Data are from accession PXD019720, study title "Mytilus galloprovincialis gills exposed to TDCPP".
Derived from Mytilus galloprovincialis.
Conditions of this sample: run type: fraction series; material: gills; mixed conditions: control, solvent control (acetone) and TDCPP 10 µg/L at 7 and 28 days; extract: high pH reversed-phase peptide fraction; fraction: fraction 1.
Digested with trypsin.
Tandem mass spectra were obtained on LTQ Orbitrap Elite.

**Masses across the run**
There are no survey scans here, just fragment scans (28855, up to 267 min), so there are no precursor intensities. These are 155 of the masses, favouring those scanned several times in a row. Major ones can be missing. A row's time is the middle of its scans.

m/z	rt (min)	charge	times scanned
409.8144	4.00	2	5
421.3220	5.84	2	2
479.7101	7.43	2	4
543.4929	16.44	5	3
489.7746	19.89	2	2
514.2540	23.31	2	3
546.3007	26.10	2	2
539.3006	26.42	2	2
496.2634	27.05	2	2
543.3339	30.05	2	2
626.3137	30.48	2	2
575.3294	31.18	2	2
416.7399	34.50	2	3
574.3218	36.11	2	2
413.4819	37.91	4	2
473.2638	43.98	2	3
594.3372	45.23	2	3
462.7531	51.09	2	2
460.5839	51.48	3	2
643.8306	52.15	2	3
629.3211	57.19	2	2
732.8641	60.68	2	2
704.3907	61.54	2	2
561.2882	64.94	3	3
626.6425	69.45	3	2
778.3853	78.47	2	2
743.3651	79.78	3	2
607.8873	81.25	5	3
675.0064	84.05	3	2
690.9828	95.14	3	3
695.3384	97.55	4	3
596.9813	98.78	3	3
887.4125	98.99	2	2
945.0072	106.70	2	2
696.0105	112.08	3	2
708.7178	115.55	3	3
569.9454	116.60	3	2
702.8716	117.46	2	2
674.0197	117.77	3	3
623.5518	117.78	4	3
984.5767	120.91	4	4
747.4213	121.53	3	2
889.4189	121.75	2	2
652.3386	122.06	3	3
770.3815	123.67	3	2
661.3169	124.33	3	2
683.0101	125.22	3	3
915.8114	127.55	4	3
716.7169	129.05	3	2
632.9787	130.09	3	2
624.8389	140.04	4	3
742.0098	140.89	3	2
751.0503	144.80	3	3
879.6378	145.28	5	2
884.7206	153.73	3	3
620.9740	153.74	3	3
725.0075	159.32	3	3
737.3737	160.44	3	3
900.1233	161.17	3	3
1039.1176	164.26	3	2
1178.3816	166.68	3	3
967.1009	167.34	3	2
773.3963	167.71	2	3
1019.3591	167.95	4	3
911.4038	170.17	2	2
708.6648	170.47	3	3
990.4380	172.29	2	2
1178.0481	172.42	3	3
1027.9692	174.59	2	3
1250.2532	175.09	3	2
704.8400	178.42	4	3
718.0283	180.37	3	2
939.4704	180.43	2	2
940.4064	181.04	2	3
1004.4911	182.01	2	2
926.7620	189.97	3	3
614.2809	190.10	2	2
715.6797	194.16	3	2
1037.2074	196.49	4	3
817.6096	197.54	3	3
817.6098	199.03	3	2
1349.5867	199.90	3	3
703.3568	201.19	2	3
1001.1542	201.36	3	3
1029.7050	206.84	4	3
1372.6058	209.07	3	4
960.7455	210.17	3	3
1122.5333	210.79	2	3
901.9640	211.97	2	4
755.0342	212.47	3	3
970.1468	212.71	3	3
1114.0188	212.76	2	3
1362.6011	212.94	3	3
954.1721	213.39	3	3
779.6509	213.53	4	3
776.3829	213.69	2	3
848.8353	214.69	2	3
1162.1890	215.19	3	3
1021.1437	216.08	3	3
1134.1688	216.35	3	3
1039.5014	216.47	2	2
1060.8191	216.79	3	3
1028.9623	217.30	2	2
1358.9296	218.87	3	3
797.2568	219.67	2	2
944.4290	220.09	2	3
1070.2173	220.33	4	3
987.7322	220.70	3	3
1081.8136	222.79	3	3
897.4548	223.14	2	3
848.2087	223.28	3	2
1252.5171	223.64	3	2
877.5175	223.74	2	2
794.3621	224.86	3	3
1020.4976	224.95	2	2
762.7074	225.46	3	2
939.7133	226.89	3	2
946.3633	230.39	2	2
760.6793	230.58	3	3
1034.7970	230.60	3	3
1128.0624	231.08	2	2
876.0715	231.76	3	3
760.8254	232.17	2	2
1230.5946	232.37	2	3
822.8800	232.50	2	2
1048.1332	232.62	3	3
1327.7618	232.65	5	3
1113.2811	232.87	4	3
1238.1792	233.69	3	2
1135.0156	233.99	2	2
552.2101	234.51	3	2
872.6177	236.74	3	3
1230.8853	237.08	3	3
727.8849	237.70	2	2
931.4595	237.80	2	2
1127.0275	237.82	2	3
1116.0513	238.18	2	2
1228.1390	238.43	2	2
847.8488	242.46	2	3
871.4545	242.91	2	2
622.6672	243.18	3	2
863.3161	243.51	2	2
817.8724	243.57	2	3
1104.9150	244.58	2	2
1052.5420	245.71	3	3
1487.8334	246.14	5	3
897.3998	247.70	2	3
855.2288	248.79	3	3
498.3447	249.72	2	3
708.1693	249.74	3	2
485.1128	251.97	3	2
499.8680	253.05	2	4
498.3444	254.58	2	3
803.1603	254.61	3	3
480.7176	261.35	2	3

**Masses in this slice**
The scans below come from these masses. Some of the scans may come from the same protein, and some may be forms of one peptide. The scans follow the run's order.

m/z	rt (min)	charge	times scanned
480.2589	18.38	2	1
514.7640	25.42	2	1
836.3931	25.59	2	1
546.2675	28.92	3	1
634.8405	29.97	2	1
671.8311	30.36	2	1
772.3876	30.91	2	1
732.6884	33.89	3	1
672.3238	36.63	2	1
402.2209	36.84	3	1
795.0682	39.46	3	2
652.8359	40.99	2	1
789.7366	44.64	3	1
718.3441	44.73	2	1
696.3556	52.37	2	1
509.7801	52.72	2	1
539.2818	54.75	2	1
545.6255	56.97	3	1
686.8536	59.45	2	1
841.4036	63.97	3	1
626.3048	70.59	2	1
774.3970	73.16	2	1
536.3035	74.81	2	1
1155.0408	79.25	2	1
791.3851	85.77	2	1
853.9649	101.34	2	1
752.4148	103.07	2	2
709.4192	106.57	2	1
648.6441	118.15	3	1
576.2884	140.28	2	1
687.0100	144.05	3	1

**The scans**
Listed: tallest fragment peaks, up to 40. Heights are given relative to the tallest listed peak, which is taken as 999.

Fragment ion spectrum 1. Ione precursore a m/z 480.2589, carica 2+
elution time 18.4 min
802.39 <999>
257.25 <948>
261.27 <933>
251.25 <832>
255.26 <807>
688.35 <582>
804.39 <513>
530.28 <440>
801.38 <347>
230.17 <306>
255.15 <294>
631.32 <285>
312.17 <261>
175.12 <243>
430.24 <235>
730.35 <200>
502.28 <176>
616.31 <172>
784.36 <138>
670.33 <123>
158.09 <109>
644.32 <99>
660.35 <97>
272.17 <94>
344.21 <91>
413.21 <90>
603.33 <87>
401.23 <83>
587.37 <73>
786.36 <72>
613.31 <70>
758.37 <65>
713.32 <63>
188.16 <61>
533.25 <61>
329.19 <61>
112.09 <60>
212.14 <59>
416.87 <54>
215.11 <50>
ID: (tmt)-NGETGPR (0.99)
Marked peaks: 112.09 = immonium R-NH3, 158.09 = y1-NH3+, 175.12 = y1+, 230.17 = intact tag, 255.15 = y2-NH3+, 272.17 = y2+, 312.17 = y3-NH3+, 329.19 = y3+, 344.21 = b1+, 401.23 = b2+, 413.21 = y4-NH3+, 430.24 = y4+, 502.28 = a3+, 530.28 = b3+, 603.33 = a4+, 613.31 = b4-H2O+, 616.31 = y6+, 631.32 = b4+, 660.35 = a5+, 670.33 = b5-H2O+, 688.35 = b5+

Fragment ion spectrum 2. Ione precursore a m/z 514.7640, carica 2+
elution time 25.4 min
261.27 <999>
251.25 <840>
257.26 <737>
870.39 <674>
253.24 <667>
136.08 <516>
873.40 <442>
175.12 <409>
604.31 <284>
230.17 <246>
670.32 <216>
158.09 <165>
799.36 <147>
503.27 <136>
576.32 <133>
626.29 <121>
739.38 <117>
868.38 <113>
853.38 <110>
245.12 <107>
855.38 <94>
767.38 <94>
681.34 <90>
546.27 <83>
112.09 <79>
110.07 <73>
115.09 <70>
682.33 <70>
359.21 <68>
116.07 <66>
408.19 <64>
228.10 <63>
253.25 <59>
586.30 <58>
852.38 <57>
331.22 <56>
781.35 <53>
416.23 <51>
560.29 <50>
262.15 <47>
ID: (tmt)-EGSTYSR (0.99)
Marked peaks: 112.09 = immonium R-NH3, 136.08 = immonium Y, 158.09 = y1-NH3+, 175.12 = y1+, 230.17 = intact tag, 245.12 = y2-NH3+, 262.15 = y2+, 331.22 = a1+, 359.21 = b1+, 408.19 = y3-NH3+, 416.23 = b2+, 503.27 = b3+, 576.32 = a4+, 586.30 = b4-H2O+, 604.31 = b4+, 670.32 = y6+, 739.38 = a5+, 767.38 = b5+

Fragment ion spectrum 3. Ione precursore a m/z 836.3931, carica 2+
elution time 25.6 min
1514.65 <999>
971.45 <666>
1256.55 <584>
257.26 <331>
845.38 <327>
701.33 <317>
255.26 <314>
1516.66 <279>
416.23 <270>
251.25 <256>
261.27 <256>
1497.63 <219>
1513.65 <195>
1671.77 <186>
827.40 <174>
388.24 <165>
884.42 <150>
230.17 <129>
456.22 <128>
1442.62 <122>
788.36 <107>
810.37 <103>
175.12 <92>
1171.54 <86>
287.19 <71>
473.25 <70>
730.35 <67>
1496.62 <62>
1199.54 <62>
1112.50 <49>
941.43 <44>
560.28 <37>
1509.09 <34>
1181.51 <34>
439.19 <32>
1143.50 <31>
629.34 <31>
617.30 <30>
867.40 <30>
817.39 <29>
ID: (tmt)-GEP(ox)GDSGPP(ox)GSP(ox)GQR (0.75)
Marked peaks: 175.12 = y1+, 230.17 = intact tag, 287.19 = b1+, 388.24 = a2+, 416.23 = b2+, 456.22 = y4-NH3+, 473.25 = y4+, 560.28 = y5+, 617.30 = y6+, 701.33 = b5+, 730.35 = y7+, 788.36 = b6+, 810.37 = y8-NH3+, 817.39 = a7+, 827.40 = y8+, 845.38 = b7+, 867.40 = y9-NH3+, 884.42 = y9+, 971.45 = y10+, 1112.50 = b10+, 1143.50 = y12+, 1171.54 = a11+, 1199.54 = b11+, 1256.55 = y13+, 1671.77 = precursor+

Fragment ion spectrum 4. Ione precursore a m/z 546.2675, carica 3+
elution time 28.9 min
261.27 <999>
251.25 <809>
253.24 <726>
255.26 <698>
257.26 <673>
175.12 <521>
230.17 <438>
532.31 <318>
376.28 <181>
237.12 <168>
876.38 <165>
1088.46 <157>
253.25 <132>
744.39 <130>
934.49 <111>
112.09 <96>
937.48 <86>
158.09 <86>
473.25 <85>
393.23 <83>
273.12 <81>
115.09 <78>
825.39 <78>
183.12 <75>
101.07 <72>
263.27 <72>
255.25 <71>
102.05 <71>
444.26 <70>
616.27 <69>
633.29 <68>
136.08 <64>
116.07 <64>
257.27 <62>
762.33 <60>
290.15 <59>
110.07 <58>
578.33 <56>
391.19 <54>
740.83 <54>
ID: (tmt)-YRPDNENQTDR (0.99)
Marked peaks: 101.07 = immonium Q, 102.05 = immonium E, 112.09 = immonium R-NH3, 136.08 = immonium Y, 158.09 = y1-NH3+, 175.12 = y1+, 230.17 = intact tag, 273.12 = y2-NH3+, 290.15 = y2+, 391.19 = y3+, 393.23 = b1+, 532.31 = b2-NH3+, 616.27 = y5-NH3+, 633.29 = y5+, 744.39 = b4-NH3+, 762.33 = y6+, 876.38 = y7+, 1088.46 = y9+

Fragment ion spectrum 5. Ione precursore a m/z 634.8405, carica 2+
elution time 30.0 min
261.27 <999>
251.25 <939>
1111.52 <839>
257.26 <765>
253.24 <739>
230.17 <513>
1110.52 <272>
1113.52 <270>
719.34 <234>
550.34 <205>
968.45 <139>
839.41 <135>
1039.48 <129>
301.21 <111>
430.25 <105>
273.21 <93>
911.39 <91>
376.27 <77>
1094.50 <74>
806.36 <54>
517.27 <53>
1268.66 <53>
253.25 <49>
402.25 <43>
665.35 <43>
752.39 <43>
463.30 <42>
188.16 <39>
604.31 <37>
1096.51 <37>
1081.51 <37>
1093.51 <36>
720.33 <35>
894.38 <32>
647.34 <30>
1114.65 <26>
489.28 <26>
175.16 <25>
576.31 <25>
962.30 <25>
ID: (tmt)-AESSDSSK(tmt) (0.99)
Marked peaks: 230.17 = intact tag, 273.21 = a1+, 301.21 = b1+, 376.27 = y1+, 402.25 = a2+, 430.25 = b2+, 463.30 = y2+, 489.28 = a3+, 517.27 = b3+, 550.34 = y3+, 576.31 = a4+, 604.31 = b4+, 647.34 = y4-H2O+, 665.35 = y4+, 719.34 = b5+, 752.39 = y5+, 806.36 = b6+, 839.41 = y6+, 968.45 = y7+, 1268.66 = precursor+

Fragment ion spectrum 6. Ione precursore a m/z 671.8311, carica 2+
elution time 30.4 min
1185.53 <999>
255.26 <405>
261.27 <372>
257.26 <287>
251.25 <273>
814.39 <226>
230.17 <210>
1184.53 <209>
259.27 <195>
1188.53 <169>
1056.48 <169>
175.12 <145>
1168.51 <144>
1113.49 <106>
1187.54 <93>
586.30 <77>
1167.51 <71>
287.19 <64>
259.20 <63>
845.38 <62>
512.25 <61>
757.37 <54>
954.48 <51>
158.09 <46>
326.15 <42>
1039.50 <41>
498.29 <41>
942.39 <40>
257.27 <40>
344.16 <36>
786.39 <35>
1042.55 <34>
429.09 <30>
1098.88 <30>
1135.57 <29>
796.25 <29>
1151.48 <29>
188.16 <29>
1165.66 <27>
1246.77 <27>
ID: (tmt)-GPNGDSGPAGER (0.99)
Marked peaks: 158.09 = y1-NH3+, 175.12 = y1+, 230.17 = intact tag, 259.20 = a1+, 287.19 = b1+, 344.16 = y3-NH3+, 498.29 = b3+, 512.25 = y5-NH3+, 586.30 = y6+, 757.37 = b6+, 786.39 = a7+, 814.39 = b7+, 845.38 = y9+, 942.39 = y10-NH3+, 1039.50 = b10+, 1056.48 = y11+

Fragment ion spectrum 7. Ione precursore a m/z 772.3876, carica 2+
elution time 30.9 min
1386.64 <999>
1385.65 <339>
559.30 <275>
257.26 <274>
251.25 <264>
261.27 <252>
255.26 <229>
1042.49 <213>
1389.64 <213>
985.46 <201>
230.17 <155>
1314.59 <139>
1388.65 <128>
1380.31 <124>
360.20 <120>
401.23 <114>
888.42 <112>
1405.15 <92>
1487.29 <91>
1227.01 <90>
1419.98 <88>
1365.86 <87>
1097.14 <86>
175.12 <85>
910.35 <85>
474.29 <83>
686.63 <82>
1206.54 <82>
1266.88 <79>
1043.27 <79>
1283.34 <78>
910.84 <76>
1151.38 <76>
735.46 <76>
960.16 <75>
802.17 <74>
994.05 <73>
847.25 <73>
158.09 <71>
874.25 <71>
ID: (tmt)-GNTGPP(ox)GATGEAGGR (0.35)
Marked peaks: 158.09 = y1-NH3+, 175.12 = y1+, 230.17 = intact tag, 360.20 = y4+, 401.23 = b2+, 474.29 = a3+, 559.30 = b4+, 888.42 = y10+, 985.46 = y11+, 1042.49 = y12+

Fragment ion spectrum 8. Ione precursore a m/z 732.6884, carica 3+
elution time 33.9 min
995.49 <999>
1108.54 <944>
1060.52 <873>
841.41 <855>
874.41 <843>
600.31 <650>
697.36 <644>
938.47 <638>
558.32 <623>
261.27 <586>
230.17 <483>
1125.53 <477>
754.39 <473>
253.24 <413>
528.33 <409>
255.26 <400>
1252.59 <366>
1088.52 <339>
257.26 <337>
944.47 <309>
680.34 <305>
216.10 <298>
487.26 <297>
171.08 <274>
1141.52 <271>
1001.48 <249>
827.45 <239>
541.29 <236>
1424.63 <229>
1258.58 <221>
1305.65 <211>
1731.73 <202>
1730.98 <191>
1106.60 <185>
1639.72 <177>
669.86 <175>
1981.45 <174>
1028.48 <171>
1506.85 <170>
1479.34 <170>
ID: (tmt)-RGDP(ox)GTDGSP(ox)GPSGPP(ox)GPTGR (0.70)
Marked peaks: 171.08 = internal P(ox)G, 230.17 = intact tag, 487.26 = y5+, 541.29 = b3-NH3+, 558.32 = b3+, 600.31 = y6+, 680.34 = y7-NH3+, 697.36 = y7+, 754.39 = y8+, 841.41 = y9+, 938.47 = y10+, 944.47 = b7+, 995.49 = y11+, 1001.48 = b8+, 1060.52 = a9+, 1088.52 = b9+, 1108.54 = y12+, 1252.59 = y14+, 1258.58 = b11+

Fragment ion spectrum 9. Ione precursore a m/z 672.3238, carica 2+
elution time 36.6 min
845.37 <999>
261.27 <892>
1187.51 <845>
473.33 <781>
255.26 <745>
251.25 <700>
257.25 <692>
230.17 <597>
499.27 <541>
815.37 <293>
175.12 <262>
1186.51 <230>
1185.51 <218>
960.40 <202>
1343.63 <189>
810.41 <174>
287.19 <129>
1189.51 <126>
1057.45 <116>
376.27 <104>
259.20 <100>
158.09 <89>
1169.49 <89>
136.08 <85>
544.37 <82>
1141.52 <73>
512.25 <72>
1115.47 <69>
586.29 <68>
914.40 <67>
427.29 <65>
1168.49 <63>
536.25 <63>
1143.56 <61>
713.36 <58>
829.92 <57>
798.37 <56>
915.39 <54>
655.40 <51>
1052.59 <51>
Against scan 6, the neutral mass is about 0.99 Da heavier. Recurring here: that scan's b1+, y1+, y6+ and y9+. Moved by the same mass: scan 6's b3+ to 499.27, b7+ to 815.37, y11+ to 1057.45.
ID: (tmt)-GPN(deam)GDSGPAGER (0.99)
Marked peaks: 158.09 = y1-NH3+, 175.12 = y1+, 230.17 = intact tag, 259.20 = a1+, 287.19 = b1+, 499.27 = b3+, 512.25 = y5-NH3+, 586.29 = y6+, 815.37 = b7+, 845.37 = y9+, 960.40 = y10+, 1057.45 = y11+, 1343.63 = precursor+

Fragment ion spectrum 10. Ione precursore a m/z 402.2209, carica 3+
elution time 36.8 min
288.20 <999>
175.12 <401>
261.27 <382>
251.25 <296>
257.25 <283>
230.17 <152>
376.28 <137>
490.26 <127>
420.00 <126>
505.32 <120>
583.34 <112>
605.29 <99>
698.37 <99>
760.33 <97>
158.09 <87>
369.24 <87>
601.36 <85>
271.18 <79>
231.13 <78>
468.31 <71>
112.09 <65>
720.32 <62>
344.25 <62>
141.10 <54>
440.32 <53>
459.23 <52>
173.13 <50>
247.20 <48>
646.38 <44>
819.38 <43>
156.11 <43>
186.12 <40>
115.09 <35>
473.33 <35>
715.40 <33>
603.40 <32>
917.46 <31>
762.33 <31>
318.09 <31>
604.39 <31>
ID: (tmt)-RVDDSDIR (0.99)
Marked peaks: 112.09 = immonium R-NH3, 158.09 = y1-NH3+, 175.12 = y1+, 230.17 = intact tag, 271.18 = y2-NH3+, 288.20 = y2+, 318.09 = internal DDS, 459.23 = b6++, 468.31 = b2-NH3+, 490.26 = y4+, 583.34 = b3-NH3+, 605.29 = y5+, 698.37 = b4-NH3+, 715.40 = b4+, 720.32 = y6+, 819.38 = y7+, 917.46 = b6+

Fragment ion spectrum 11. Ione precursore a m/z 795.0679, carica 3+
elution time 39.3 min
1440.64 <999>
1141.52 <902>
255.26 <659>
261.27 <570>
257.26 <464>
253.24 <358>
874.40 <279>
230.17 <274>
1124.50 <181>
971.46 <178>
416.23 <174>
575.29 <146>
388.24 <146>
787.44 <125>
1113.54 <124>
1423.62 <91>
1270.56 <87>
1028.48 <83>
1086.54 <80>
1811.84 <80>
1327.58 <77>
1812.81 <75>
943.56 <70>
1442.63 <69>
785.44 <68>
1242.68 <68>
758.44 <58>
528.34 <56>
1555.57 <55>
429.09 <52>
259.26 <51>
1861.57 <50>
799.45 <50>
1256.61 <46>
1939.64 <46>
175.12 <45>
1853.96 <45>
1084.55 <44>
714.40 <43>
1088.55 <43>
ID: (tmt)-GEP(ox)GK(tmt)P(ox)GEP(ox)GPP(ox)GEAGNTGR (0.75)
Marked peaks: 175.12 = y1+, 230.17 = intact tag, 388.24 = a2+, 416.23 = b2+, 528.34 = internal P(ox)GK(tmt), 575.29 = y6+, 874.40 = y9+, 943.56 = b5+, 971.46 = y10+, 1028.48 = y11+, 1124.50 = y12-NH3+, 1141.52 = y12+, 1242.68 = b8+, 1270.56 = y13+, 1327.58 = y14+, 1423.62 = y15-NH3+, 1440.64 = y15+

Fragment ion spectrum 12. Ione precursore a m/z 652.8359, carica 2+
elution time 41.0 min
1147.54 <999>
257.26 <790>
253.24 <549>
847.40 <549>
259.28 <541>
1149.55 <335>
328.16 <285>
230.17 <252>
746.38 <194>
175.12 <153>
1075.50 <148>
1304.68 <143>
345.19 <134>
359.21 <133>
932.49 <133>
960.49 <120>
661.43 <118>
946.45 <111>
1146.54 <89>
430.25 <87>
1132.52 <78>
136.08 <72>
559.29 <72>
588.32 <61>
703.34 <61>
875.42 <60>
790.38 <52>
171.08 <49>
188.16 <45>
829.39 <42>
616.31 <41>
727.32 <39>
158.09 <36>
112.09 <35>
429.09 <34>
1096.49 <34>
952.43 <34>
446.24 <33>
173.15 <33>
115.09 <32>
ID: (tmt)-EAEGSSGIP(ox)GR (0.75)
Marked peaks: 112.09 = immonium R-NH3, 158.09 = y1-NH3+, 175.12 = y1+, 230.17 = intact tag, 328.16 = y3-NH3+, 345.19 = y3+, 359.21 = b1+, 430.25 = b2+, 559.29 = b3+, 588.32 = a4+, 616.31 = b4+, 703.34 = b5+, 746.38 = y8+, 790.38 = b6+, 829.39 = b7-H2O+, 847.40 = b7+, 875.42 = y9+, 932.49 = a8+, 946.45 = y10+, 960.49 = b8+

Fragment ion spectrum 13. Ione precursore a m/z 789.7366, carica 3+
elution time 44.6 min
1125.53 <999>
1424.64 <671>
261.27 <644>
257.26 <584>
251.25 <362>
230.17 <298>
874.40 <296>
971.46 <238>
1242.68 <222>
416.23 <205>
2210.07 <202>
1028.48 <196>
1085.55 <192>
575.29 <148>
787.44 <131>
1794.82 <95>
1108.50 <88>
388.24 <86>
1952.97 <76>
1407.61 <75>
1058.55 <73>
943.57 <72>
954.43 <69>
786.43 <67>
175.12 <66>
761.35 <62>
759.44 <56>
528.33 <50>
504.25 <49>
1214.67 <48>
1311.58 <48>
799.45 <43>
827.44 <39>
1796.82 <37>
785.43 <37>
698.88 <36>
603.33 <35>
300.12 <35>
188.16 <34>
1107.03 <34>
ID: (tmt)-GEP(ox)GK(tmt)P(ox)GEPGPP(ox)GEAGNTGR (0.75)
Marked peaks: 175.12 = y1+, 230.17 = intact tag, 300.12 = internal EP(ox)G, 388.24 = a2+, 416.23 = b2+, 504.25 = y5+, 528.33 = internal P(ox)GK(tmt), 575.29 = y6+, 698.88 = b10++, 761.35 = y8+, 827.44 = internal P(ox)GK(tmt)P(ox)GE, 874.40 = y9+, 943.57 = b5+, 954.43 = y10-NH3+, 971.46 = y10+, 1028.48 = y11+, 1108.50 = y12-NH3+, 1125.53 = y12+, 1214.67 = a8+, 1242.68 = b8+, 1407.61 = y15-NH3+, 1424.64 = y15+

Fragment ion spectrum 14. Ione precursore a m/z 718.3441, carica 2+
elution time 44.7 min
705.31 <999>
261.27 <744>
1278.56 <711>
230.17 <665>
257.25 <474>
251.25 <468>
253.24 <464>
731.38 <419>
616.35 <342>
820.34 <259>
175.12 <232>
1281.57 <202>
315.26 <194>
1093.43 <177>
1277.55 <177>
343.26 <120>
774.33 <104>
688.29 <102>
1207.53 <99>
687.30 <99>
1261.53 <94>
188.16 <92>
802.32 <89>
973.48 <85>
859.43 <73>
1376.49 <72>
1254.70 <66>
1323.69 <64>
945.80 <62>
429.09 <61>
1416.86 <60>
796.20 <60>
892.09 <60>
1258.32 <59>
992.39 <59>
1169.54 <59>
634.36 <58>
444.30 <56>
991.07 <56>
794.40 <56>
ID: (tmt)-ITGDN(deam)QNC(cam)QR (0.99)
Marked peaks: 175.12 = y1+, 230.17 = intact tag, 315.26 = a1+, 343.26 = b1+, 444.30 = b2+, 616.35 = b4+, 688.29 = y5-NH3+, 705.31 = y5+, 731.38 = b5+, 820.34 = y6+, 859.43 = b6+, 973.48 = b7+, 992.39 = y8+, 1093.43 = y9+

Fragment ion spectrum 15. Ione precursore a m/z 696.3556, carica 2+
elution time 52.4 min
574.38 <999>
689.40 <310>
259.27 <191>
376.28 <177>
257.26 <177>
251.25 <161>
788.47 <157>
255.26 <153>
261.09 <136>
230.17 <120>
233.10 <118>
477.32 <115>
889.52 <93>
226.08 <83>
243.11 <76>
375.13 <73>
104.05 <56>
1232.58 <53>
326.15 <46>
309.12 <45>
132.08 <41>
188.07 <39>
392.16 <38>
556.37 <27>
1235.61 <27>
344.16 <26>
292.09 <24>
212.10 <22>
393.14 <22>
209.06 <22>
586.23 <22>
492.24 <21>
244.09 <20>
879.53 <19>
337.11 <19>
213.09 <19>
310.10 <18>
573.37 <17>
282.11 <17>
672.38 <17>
ID: MENQTVDPTK(tmt) (0.99)
Marked peaks: 104.05 = immonium M, 213.09 = internal DP, 226.08 = internal EN-H2O, 230.17 = intact tag, 233.10 = a2+, 243.11 = internal NQ, 244.09 = internal EN, 261.09 = b2+, 326.15 = internal NQT-H2O, 344.16 = internal NQT, 375.13 = b3+, 376.28 = y1+, 477.32 = y2+, 556.37 = y3-H2O+, 574.38 = y3+, 586.23 = b5-H2O+, 672.38 = y4-NH3+, 689.40 = y4+, 788.47 = y5+, 889.52 = y6+

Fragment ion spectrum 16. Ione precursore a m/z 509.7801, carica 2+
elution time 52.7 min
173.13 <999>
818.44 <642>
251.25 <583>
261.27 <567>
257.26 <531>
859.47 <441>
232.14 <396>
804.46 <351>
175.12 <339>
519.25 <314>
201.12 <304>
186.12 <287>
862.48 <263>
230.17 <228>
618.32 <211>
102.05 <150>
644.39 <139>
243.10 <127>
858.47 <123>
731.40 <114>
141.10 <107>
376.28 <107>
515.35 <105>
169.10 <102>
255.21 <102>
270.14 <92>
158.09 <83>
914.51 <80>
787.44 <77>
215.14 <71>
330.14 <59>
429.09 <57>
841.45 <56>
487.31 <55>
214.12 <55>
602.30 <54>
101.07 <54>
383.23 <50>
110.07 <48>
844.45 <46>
ID: TVSIVTADGR (0.99)
Marked peaks: 158.09 = y1-NH3+, 173.13 = a2+, 175.12 = y1+, 201.12 = b2+, 232.14 = y2+, 270.14 = b3-H2O+, 330.14 = y3-NH3+, 383.23 = b4-H2O+, 519.25 = y5+, 618.32 = y6+, 731.40 = y7+, 818.44 = y8+

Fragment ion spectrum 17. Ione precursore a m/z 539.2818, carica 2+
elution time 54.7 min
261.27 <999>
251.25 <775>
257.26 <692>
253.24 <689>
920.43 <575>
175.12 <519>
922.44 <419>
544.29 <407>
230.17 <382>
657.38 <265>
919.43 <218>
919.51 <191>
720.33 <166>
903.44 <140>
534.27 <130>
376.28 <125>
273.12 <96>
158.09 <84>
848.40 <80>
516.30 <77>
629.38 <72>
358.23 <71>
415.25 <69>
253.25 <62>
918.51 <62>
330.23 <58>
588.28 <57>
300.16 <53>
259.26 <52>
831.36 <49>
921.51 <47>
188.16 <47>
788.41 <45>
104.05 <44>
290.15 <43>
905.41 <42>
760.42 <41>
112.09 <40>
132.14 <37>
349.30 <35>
ID: (tmt)-QGELMDR (0.99)
Marked peaks: 104.05 = immonium M, 112.09 = immonium R-NH3, 158.09 = y1-NH3+, 175.12 = y1+, 230.17 = intact tag, 273.12 = y2-NH3+, 290.15 = y2+, 300.16 = internal GEL, 330.23 = a1+, 358.23 = b1+, 415.25 = b2+, 516.30 = a3+, 534.27 = y4+, 544.29 = b3+, 629.38 = a4+, 657.38 = b4+, 720.33 = y6+, 760.42 = a5+, 788.41 = b5+, 903.44 = b6+

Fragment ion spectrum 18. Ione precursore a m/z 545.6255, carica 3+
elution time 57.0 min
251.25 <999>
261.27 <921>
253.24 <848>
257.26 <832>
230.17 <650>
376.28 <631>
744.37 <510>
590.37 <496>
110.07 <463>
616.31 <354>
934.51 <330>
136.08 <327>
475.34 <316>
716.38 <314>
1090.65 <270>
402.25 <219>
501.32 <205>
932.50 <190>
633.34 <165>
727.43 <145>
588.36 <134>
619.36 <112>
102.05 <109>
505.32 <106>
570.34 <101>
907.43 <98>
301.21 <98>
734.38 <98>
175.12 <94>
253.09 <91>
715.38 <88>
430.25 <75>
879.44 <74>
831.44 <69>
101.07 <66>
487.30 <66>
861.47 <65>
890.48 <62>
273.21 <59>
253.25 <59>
ID: (tmt)-AEDAQYHDVK(tmt) selected as M+1 (0.99)
Marked peaks: 101.07 = immonium Q, 102.05 = immonium E, 110.07 = immonium H, 136.08 = immonium Y, 230.17 = intact tag, 273.21 = a1+, 301.21 = b1+, 376.28 = y1+, 402.25 = a2+, 430.25 = b2+, 475.34 = y2+, 590.37 = y3+, 616.31 = b4+, 716.38 = a5+, 727.43 = y4+, 744.37 = b5+, 879.44 = a6+, 907.43 = b6+

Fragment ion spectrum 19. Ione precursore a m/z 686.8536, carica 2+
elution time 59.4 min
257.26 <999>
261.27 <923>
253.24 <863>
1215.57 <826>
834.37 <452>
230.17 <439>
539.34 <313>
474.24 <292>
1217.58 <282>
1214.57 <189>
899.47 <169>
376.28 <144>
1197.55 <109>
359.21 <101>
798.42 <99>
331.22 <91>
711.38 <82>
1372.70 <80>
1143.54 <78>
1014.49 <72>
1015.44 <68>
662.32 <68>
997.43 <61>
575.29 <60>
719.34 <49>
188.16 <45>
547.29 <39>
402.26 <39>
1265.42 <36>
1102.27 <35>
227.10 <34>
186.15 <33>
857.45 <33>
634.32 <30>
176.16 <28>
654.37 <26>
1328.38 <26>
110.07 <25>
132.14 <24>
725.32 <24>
ID: (tmt)-EDTSGDYK(tmt) (0.99)
Marked peaks: 230.17 = intact tag, 331.22 = a1+, 359.21 = b1+, 376.28 = y1+, 474.24 = b2+, 539.34 = y2+, 547.29 = a3+, 575.29 = b3+, 634.32 = a4+, 654.37 = y3+, 662.32 = b4+, 711.38 = y4+, 719.34 = b5+, 798.42 = y5+, 834.37 = b6+, 899.47 = y6+, 997.43 = b7+, 1014.49 = y7+, 1372.70 = precursor+

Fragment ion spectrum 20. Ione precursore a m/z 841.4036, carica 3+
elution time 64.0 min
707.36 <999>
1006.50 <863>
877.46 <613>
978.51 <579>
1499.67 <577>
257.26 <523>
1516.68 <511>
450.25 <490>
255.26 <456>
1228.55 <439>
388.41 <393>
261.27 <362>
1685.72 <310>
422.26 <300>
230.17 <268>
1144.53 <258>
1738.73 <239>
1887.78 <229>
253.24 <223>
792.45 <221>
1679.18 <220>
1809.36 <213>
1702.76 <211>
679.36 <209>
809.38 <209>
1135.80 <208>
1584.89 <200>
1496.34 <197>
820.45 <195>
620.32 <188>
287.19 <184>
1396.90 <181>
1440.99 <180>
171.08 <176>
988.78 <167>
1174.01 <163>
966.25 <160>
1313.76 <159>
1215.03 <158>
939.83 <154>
ID: (tmt)-GYP(ox)GSIGEP(ox)GTTGEEGETGPRGR (0.40)
Marked peaks: 171.08 = internal P(ox)G, 230.17 = intact tag, 287.19 = b1+, 422.26 = a2+, 450.25 = b2+, 620.32 = b4+, 679.36 = a5+, 707.36 = b5+, 792.45 = a6+, 820.45 = b6+, 877.46 = b7+, 978.51 = a8+, 1006.50 = b8+, 1144.53 = y11+, 1228.55 = y12-NH3+, 1499.67 = y15-NH3+, 1516.68 = y15+, 1685.72 = y17-NH3+, 1702.76 = y17+

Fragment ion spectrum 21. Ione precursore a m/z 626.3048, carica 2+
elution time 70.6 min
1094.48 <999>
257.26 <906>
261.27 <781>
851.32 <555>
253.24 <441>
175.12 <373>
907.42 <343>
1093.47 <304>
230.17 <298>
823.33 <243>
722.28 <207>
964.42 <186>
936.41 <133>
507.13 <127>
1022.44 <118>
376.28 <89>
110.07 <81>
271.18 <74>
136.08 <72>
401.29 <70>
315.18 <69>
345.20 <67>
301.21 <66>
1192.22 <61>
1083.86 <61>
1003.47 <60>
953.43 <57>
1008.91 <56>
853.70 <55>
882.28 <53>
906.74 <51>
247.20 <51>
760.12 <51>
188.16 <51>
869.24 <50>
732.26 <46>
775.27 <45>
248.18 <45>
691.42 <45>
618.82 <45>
ID: (tmt)-DC(cam)C(cam)GELIR (0.70)
Marked peaks: 175.12 = y1+, 230.17 = intact tag, 271.18 = y2-NH3+, 345.20 = b1+, 401.29 = y3+, 507.13 = internal C(cam)C(cam)GE, 722.28 = b4+, 823.33 = a5+, 851.32 = b5+, 907.42 = y7+, 936.41 = a6+, 964.42 = b6+

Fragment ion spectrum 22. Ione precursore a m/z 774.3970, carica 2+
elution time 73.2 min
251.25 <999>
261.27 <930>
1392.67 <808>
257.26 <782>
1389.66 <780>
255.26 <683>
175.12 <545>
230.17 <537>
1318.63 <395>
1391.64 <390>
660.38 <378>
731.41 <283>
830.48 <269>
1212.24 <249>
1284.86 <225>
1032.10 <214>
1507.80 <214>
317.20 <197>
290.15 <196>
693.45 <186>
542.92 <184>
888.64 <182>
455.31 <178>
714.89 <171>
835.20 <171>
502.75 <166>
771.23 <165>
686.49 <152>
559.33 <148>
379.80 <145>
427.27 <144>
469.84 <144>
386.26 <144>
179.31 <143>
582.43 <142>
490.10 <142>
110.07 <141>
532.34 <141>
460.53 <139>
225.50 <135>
ID: (tmt)-SIETAVGQNEDR (0.99)
Marked peaks: 175.12 = y1+, 230.17 = intact tag, 290.15 = y2+, 317.20 = b1+, 559.33 = b3+, 660.38 = b4+, 731.41 = b5+, 830.48 = b6+

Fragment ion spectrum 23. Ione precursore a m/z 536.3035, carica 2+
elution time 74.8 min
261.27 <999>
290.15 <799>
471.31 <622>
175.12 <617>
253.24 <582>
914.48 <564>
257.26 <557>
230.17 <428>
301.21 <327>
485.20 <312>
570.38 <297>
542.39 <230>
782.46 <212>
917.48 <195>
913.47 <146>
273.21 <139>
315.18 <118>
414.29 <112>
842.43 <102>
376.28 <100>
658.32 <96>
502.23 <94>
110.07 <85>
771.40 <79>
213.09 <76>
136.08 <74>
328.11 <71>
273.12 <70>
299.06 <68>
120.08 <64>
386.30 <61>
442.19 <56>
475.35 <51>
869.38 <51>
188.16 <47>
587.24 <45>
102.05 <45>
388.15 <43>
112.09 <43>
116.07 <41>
ID: (tmt)-AIGVPDDR (0.99)
Marked peaks: 112.09 = immonium R-NH3, 175.12 = y1+, 213.09 = internal PD, 230.17 = intact tag, 273.12 = y2-NH3+, 273.21 = a1+, 290.15 = y2+, 301.21 = b1+, 328.11 = internal PDD, 386.30 = a2+, 388.15 = y3-NH3+, 414.29 = b2+, 471.31 = b3+, 485.20 = y4-NH3+, 502.23 = y4+, 542.39 = a4+, 570.38 = b4+, 658.32 = y6+, 771.40 = y7+, 782.46 = b6+

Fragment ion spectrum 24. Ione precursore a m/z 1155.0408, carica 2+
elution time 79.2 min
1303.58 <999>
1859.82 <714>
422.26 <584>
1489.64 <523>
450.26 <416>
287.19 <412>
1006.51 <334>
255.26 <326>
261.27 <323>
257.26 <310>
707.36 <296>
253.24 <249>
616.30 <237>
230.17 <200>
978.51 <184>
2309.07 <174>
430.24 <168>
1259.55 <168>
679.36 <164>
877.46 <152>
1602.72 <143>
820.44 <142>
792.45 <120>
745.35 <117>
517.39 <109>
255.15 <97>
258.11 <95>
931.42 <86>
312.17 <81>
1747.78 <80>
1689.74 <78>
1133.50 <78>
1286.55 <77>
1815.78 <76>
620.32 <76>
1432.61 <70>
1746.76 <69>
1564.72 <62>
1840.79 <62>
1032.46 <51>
ID: (tmt)-GYP(ox)GSIGEP(ox)GTTGEEGETGPR (0.75)
Marked peaks: 230.17 = intact tag, 255.15 = y2-NH3+, 258.11 = internal P(ox)GS, 287.19 = b1+, 312.17 = y3-NH3+, 422.26 = a2+, 430.24 = y4+, 450.26 = b2+, 616.30 = y6+, 620.32 = b4+, 679.36 = a5+, 707.36 = b5+, 745.35 = y7+, 792.45 = a6+, 820.44 = b6+, 877.46 = b7+, 931.42 = y9+, 978.51 = a8+, 1006.51 = b8+, 1032.46 = y10+, 1133.50 = y11+, 1286.55 = y13-NH3+, 1303.58 = y13+, 1432.61 = y14+, 1489.64 = y15+, 1564.72 = b14+, 1602.72 = y16+, 1746.76 = y18+, 1747.78 = y18+ iso1, 1859.82 = y19+, 2309.07 = precursor+

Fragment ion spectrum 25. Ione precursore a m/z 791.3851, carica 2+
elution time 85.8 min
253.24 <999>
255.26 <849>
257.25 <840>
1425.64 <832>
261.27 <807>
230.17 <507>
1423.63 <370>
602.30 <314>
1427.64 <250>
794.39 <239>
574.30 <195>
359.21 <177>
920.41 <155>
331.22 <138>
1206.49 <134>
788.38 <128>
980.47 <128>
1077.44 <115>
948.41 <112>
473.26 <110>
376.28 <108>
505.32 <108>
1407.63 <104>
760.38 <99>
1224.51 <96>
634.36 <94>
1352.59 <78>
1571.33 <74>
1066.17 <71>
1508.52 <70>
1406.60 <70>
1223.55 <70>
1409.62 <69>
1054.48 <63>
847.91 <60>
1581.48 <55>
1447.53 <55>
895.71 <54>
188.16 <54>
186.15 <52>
ID: (tmt)-ENEWC(cam)EEK(tmt) (0.99)
Marked peaks: 230.17 = intact tag, 331.22 = a1+, 359.21 = b1+, 376.28 = y1+, 473.26 = b2+, 505.32 = y2+, 574.30 = a3+, 602.30 = b3+, 634.36 = y3+, 760.38 = a4+, 788.38 = b4+, 794.39 = y4+, 920.41 = a5+, 948.41 = b5+, 980.47 = y5+, 1077.44 = b6+, 1206.49 = b7+, 1223.55 = y7+

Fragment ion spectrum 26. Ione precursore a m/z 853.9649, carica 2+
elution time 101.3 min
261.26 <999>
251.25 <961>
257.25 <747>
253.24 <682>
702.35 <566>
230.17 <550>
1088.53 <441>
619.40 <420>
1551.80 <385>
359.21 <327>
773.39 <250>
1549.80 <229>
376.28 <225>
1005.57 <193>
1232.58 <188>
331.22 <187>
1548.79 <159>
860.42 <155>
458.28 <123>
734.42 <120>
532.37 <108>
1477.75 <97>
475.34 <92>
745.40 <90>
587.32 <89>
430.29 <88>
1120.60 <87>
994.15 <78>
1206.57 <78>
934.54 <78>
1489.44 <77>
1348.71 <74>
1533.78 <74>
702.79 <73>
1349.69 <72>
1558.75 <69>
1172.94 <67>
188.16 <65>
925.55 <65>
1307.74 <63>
ID: (tmt)-EVEDASLDSGVK(tmt) (0.99)
Marked peaks: 230.17 = intact tag, 331.22 = a1+, 359.21 = b1+, 376.28 = y1+, 430.29 = a2+, 458.28 = b2+, 475.34 = y2+, 532.37 = y3+, 587.32 = b3+, 619.40 = y4+, 702.35 = b4+, 734.42 = y5+, 745.40 = a5+, 773.39 = b5+, 860.42 = b6+, 934.54 = y7+, 1005.57 = y8+, 1088.53 = b8+, 1120.60 = y9+, 1232.58 = b10+, 1348.71 = y11+

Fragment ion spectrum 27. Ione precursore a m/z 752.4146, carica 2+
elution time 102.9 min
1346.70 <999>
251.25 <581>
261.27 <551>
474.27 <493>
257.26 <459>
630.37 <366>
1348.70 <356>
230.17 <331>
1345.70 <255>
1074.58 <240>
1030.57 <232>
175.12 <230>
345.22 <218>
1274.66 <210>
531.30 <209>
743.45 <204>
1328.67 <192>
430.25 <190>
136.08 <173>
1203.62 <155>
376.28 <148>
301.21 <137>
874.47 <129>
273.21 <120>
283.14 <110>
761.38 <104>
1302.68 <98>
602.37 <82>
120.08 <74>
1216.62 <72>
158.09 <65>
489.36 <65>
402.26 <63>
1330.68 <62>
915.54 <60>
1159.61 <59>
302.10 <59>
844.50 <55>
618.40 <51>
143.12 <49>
ID: (tmt)-AETVITADEGIR (0.99)
Marked peaks: 158.09 = y1-NH3+, 175.12 = y1+, 230.17 = intact tag, 273.21 = a1+, 301.21 = b1+, 302.10 = internal DEG, 345.22 = y3+, 402.26 = a2+, 430.25 = b2+, 474.27 = y4+, 531.30 = b3+, 602.37 = a4+, 630.37 = b4+, 743.45 = b5+, 761.38 = y7+, 844.50 = b6+, 874.47 = y8+, 915.54 = b7+, 1030.57 = b8+, 1074.58 = y10+, 1159.61 = b9+, 1203.62 = y11+, 1216.62 = b10+

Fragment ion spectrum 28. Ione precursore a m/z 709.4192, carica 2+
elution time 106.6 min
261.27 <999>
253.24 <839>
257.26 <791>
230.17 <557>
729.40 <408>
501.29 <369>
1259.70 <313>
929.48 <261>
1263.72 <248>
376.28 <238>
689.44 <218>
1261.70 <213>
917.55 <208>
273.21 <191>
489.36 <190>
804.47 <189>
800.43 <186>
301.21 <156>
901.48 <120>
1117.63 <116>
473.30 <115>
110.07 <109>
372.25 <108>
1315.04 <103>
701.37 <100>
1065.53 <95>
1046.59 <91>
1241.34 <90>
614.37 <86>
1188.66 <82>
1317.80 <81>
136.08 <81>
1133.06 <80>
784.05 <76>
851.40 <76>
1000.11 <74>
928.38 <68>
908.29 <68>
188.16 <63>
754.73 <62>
ID: (tmt)-AAEIDAEIK(tmt) (0.99)
Marked peaks: 230.17 = intact tag, 273.21 = a1+, 301.21 = b1+, 372.25 = b2+, 376.28 = y1+, 473.30 = a3+, 489.36 = y2+, 501.29 = b3+, 614.37 = b4+, 689.44 = y4+, 729.40 = b5+, 800.43 = b6+, 804.47 = y5+, 901.48 = a7+, 917.55 = y6+, 929.48 = b7+, 1046.59 = y7+, 1117.63 = y8+

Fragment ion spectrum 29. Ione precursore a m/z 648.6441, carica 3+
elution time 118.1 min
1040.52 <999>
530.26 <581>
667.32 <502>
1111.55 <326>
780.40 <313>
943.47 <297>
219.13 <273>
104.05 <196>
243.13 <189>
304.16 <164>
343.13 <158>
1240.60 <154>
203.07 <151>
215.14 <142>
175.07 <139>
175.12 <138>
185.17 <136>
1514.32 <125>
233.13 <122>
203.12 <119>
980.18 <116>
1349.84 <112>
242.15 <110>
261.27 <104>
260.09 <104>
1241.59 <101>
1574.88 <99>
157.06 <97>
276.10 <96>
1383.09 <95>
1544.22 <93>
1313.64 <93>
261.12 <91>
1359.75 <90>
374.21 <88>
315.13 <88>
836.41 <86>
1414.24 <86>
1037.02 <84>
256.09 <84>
ID: SDGTMVLEAPYLHPEER (0.99)
Marked peaks: 104.05 = immonium M, 175.07 = a2+, 175.12 = y1+, 203.07 = b2+, 215.14 = internal LE-CO, 233.13 = internal PY-CO, 243.13 = internal LE, 260.09 = b3+, 261.12 = internal PY, 304.16 = y2+, 343.13 = b4-H2O+, 374.21 = internal PYL, 530.26 = y4+, 667.32 = y5+, 780.40 = y6+, 943.47 = y7+, 1040.52 = y8+, 1111.55 = y9+, 1240.60 = y10+

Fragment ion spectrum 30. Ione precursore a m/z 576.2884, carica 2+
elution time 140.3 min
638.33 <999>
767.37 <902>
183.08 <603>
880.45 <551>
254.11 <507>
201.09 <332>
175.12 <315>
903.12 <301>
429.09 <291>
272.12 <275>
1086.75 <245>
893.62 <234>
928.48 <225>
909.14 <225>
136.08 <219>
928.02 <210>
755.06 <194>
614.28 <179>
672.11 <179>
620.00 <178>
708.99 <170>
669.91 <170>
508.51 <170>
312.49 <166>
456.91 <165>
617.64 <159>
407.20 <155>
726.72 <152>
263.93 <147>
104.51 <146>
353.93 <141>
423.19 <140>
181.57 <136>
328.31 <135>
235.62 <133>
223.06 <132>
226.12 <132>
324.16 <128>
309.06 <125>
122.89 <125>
ID: (ac)-ASALESYVNR (0.99)
Marked peaks: 136.08 = immonium Y, 175.12 = y1+, 183.08 = b2-H2O+, 201.09 = b2+, 254.11 = b3-H2O+, 272.12 = b3+, 638.33 = y5+, 767.37 = y6+, 880.45 = y7+

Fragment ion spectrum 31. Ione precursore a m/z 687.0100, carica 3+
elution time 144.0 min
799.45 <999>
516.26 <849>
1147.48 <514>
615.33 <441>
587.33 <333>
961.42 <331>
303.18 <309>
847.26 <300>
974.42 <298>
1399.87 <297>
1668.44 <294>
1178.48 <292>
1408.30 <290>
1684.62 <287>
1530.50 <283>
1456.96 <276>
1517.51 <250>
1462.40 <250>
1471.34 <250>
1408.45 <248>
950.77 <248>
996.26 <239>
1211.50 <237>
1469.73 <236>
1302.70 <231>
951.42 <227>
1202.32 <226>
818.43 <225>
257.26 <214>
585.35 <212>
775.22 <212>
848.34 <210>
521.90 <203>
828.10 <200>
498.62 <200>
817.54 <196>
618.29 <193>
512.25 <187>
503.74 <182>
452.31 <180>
ID: (tmt)-GDNVALIGEIDDEADQR (0.99)
Marked peaks: 303.18 = y2+, 516.26 = b3+, 587.33 = a4+, 615.33 = b4+, 618.29 = y5+, 799.45 = b6+, 848.34 = y7+, 961.42 = y8+, 1147.48 = y10+

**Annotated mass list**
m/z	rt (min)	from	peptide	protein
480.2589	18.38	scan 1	(tmt)-NGETGPR	Collagen, type II, alpha (A0A8B6FD83)
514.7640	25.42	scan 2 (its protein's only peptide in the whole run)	(tmt)-EGSTYSR	Selenoprotein K (A0A8B6CWR7) (rests on one peptide)
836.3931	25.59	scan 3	(tmt)-GEP(ox)GDSGPP(ox)GSP(ox)GQR (uncertain)	Collagen, type II, alpha (A0A8B6FD83), if the peptide is right
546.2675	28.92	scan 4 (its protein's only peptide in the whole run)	(tmt)-YRPDNENQTDR	SOWAHA-C winged helix-turn-helix domain-containing protein (A0A8B6E649) (rests on one peptide)
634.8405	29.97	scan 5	(tmt)-AESSDSSK(tmt)	Endonuclease/exonuclease/phosphatase domain-containing protein (A0A8B6C964)
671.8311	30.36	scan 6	(tmt)-GPNGDSGPAGER	Collagen, type II, alpha (A0A8B6FD83)
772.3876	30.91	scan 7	(tmt)-GNTGPP(ox)GATGEAGGR (only a guess)	Collagen, type II, alpha (A0A8B6FD83), if the peptide is right
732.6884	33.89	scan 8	(tmt)-RGDP(ox)GTDGSP(ox)GPSGPP(ox)GPTGR (uncertain)	Collagen, type II, alpha (A0A8B6FD83), if the peptide is right
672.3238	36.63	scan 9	(tmt)-GPN(deam)GDSGPAGER	Collagen, type II, alpha (A0A8B6FD83)
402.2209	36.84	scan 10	(tmt)-RVDDSDIR	Nuclear pore complex protein Nup153 (A0A8B6H8V2)
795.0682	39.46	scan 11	(tmt)-GEP(ox)GK(tmt)P(ox)GEP(ox)GPP(ox)GEAGNTGR (uncertain)	Collagen, type II, alpha (A0A8B6FD83), if the peptide is right
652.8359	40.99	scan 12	(tmt)-EAEGSSGIP(ox)GR (uncertain)	Collagen, type II, alpha (A0A8B6FD83), if the peptide is right
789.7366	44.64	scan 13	(tmt)-GEP(ox)GK(tmt)P(ox)GEPGPP(ox)GEAGNTGR (uncertain)	Collagen, type II, alpha (A0A8B6FD83), if the peptide is right
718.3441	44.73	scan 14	(tmt)-ITGDN(deam)QNC(cam)QR	Far upstream element-binding protein (A0A8B6FWW3)
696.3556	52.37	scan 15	MENQTVDPTK(tmt)	Annexin (A0A8B6CAA6)
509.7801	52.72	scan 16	TVSIVTADGR	LSM8
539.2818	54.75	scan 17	(tmt)-QGELMDR	ER-derived vesicles protein (A0A8B6DHY5)
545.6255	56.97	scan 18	(tmt)-AEDAQYHDVK(tmt) selected as M+1	Cilia- and flagella-associated protein 43 (A0A8B6DYY6)
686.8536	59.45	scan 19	(tmt)-EDTSGDYK(tmt)	Annexin (A0A8B6CAA6)
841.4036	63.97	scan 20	(tmt)-GYP(ox)GSIGEP(ox)GTTGEEGETGPRGR (only a guess)	Collagen, type II, alpha (A0A8B6FD83), if the peptide is right
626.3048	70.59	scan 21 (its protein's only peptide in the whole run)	(tmt)-DC(cam)C(cam)GELIR (uncertain)	Uncharacterized protein (A0A8B6F575), if the peptide is right (rests on one peptide)
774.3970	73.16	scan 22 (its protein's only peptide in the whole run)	(tmt)-SIETAVGQNEDR	Leucine-rich repeat-containing protein 45 (A0A8B6BX41) (rests on one peptide)
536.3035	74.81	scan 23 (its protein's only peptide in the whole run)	(tmt)-AIGVPDDR	Uncharacterized protein (A0A8B6EYQ6) (rests on one peptide)
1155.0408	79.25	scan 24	(tmt)-GYP(ox)GSIGEP(ox)GTTGEEGETGPR (uncertain)	Collagen, type II, alpha (A0A8B6FD83), if the peptide is right
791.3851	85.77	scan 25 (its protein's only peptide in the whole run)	(tmt)-ENEWC(cam)EEK(tmt)	S-phase kinase-associated protein 1 (A0A8B6F7R2) (rests on one peptide)
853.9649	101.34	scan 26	(tmt)-EVEDASLDSGVK(tmt)	Endonuclease/exonuclease/phosphatase domain-containing protein (A0A8B6C964)
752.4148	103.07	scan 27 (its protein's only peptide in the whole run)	(tmt)-AETVITADEGIR	Acetyl-coenzyme A synthetase (A0A8B6CTX1) (rests on one peptide)
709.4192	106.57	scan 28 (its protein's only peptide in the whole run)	(tmt)-AAEIDAEIK(tmt)	alanine transaminase (A0A8B6EIW3) (rests on one peptide)
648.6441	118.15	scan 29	SDGTMVLEAPYLHPEER	Small heat shock protein 24.1 (G3GAE5)
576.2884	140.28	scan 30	(ac)-ASALESYVNR	LSM8
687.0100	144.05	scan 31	(tmt)-GDNVALIGEIDDEADQR	LSM8

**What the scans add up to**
- Scans 1, 6 and 9: 2 peptides of Collagen, type II, alpha (MGAL_10B034337, A0A8B6FD83). These scans cover residues 230-236 and 597-608 of its 1436 residues. Scans 3, 7, 8, 11, 12, 13, 20 and 24 may belong here too.
- Scans 5 and 26: 2 peptides of Endonuclease/exonuclease/phosphatase domain-containing protein (MGAL_10B017030, A0A8B6C964). These scans cover residues 659-666 and 780-791 of its 994 residues.
- Scans 15 and 19: 2 peptides of Annexin (MGAL_10B077544, A0A8B6CAA6). These scans cover residues 329-338 and 469-476 of its 488 residues.
- Scans 16, 30 and 31: 3 peptides of U6 snRNA-associated Sm-like protein LSm8 (LSM8, A0A8B6DZU9). These scans cover residues 2-21 and 64-80 of its 96 residues.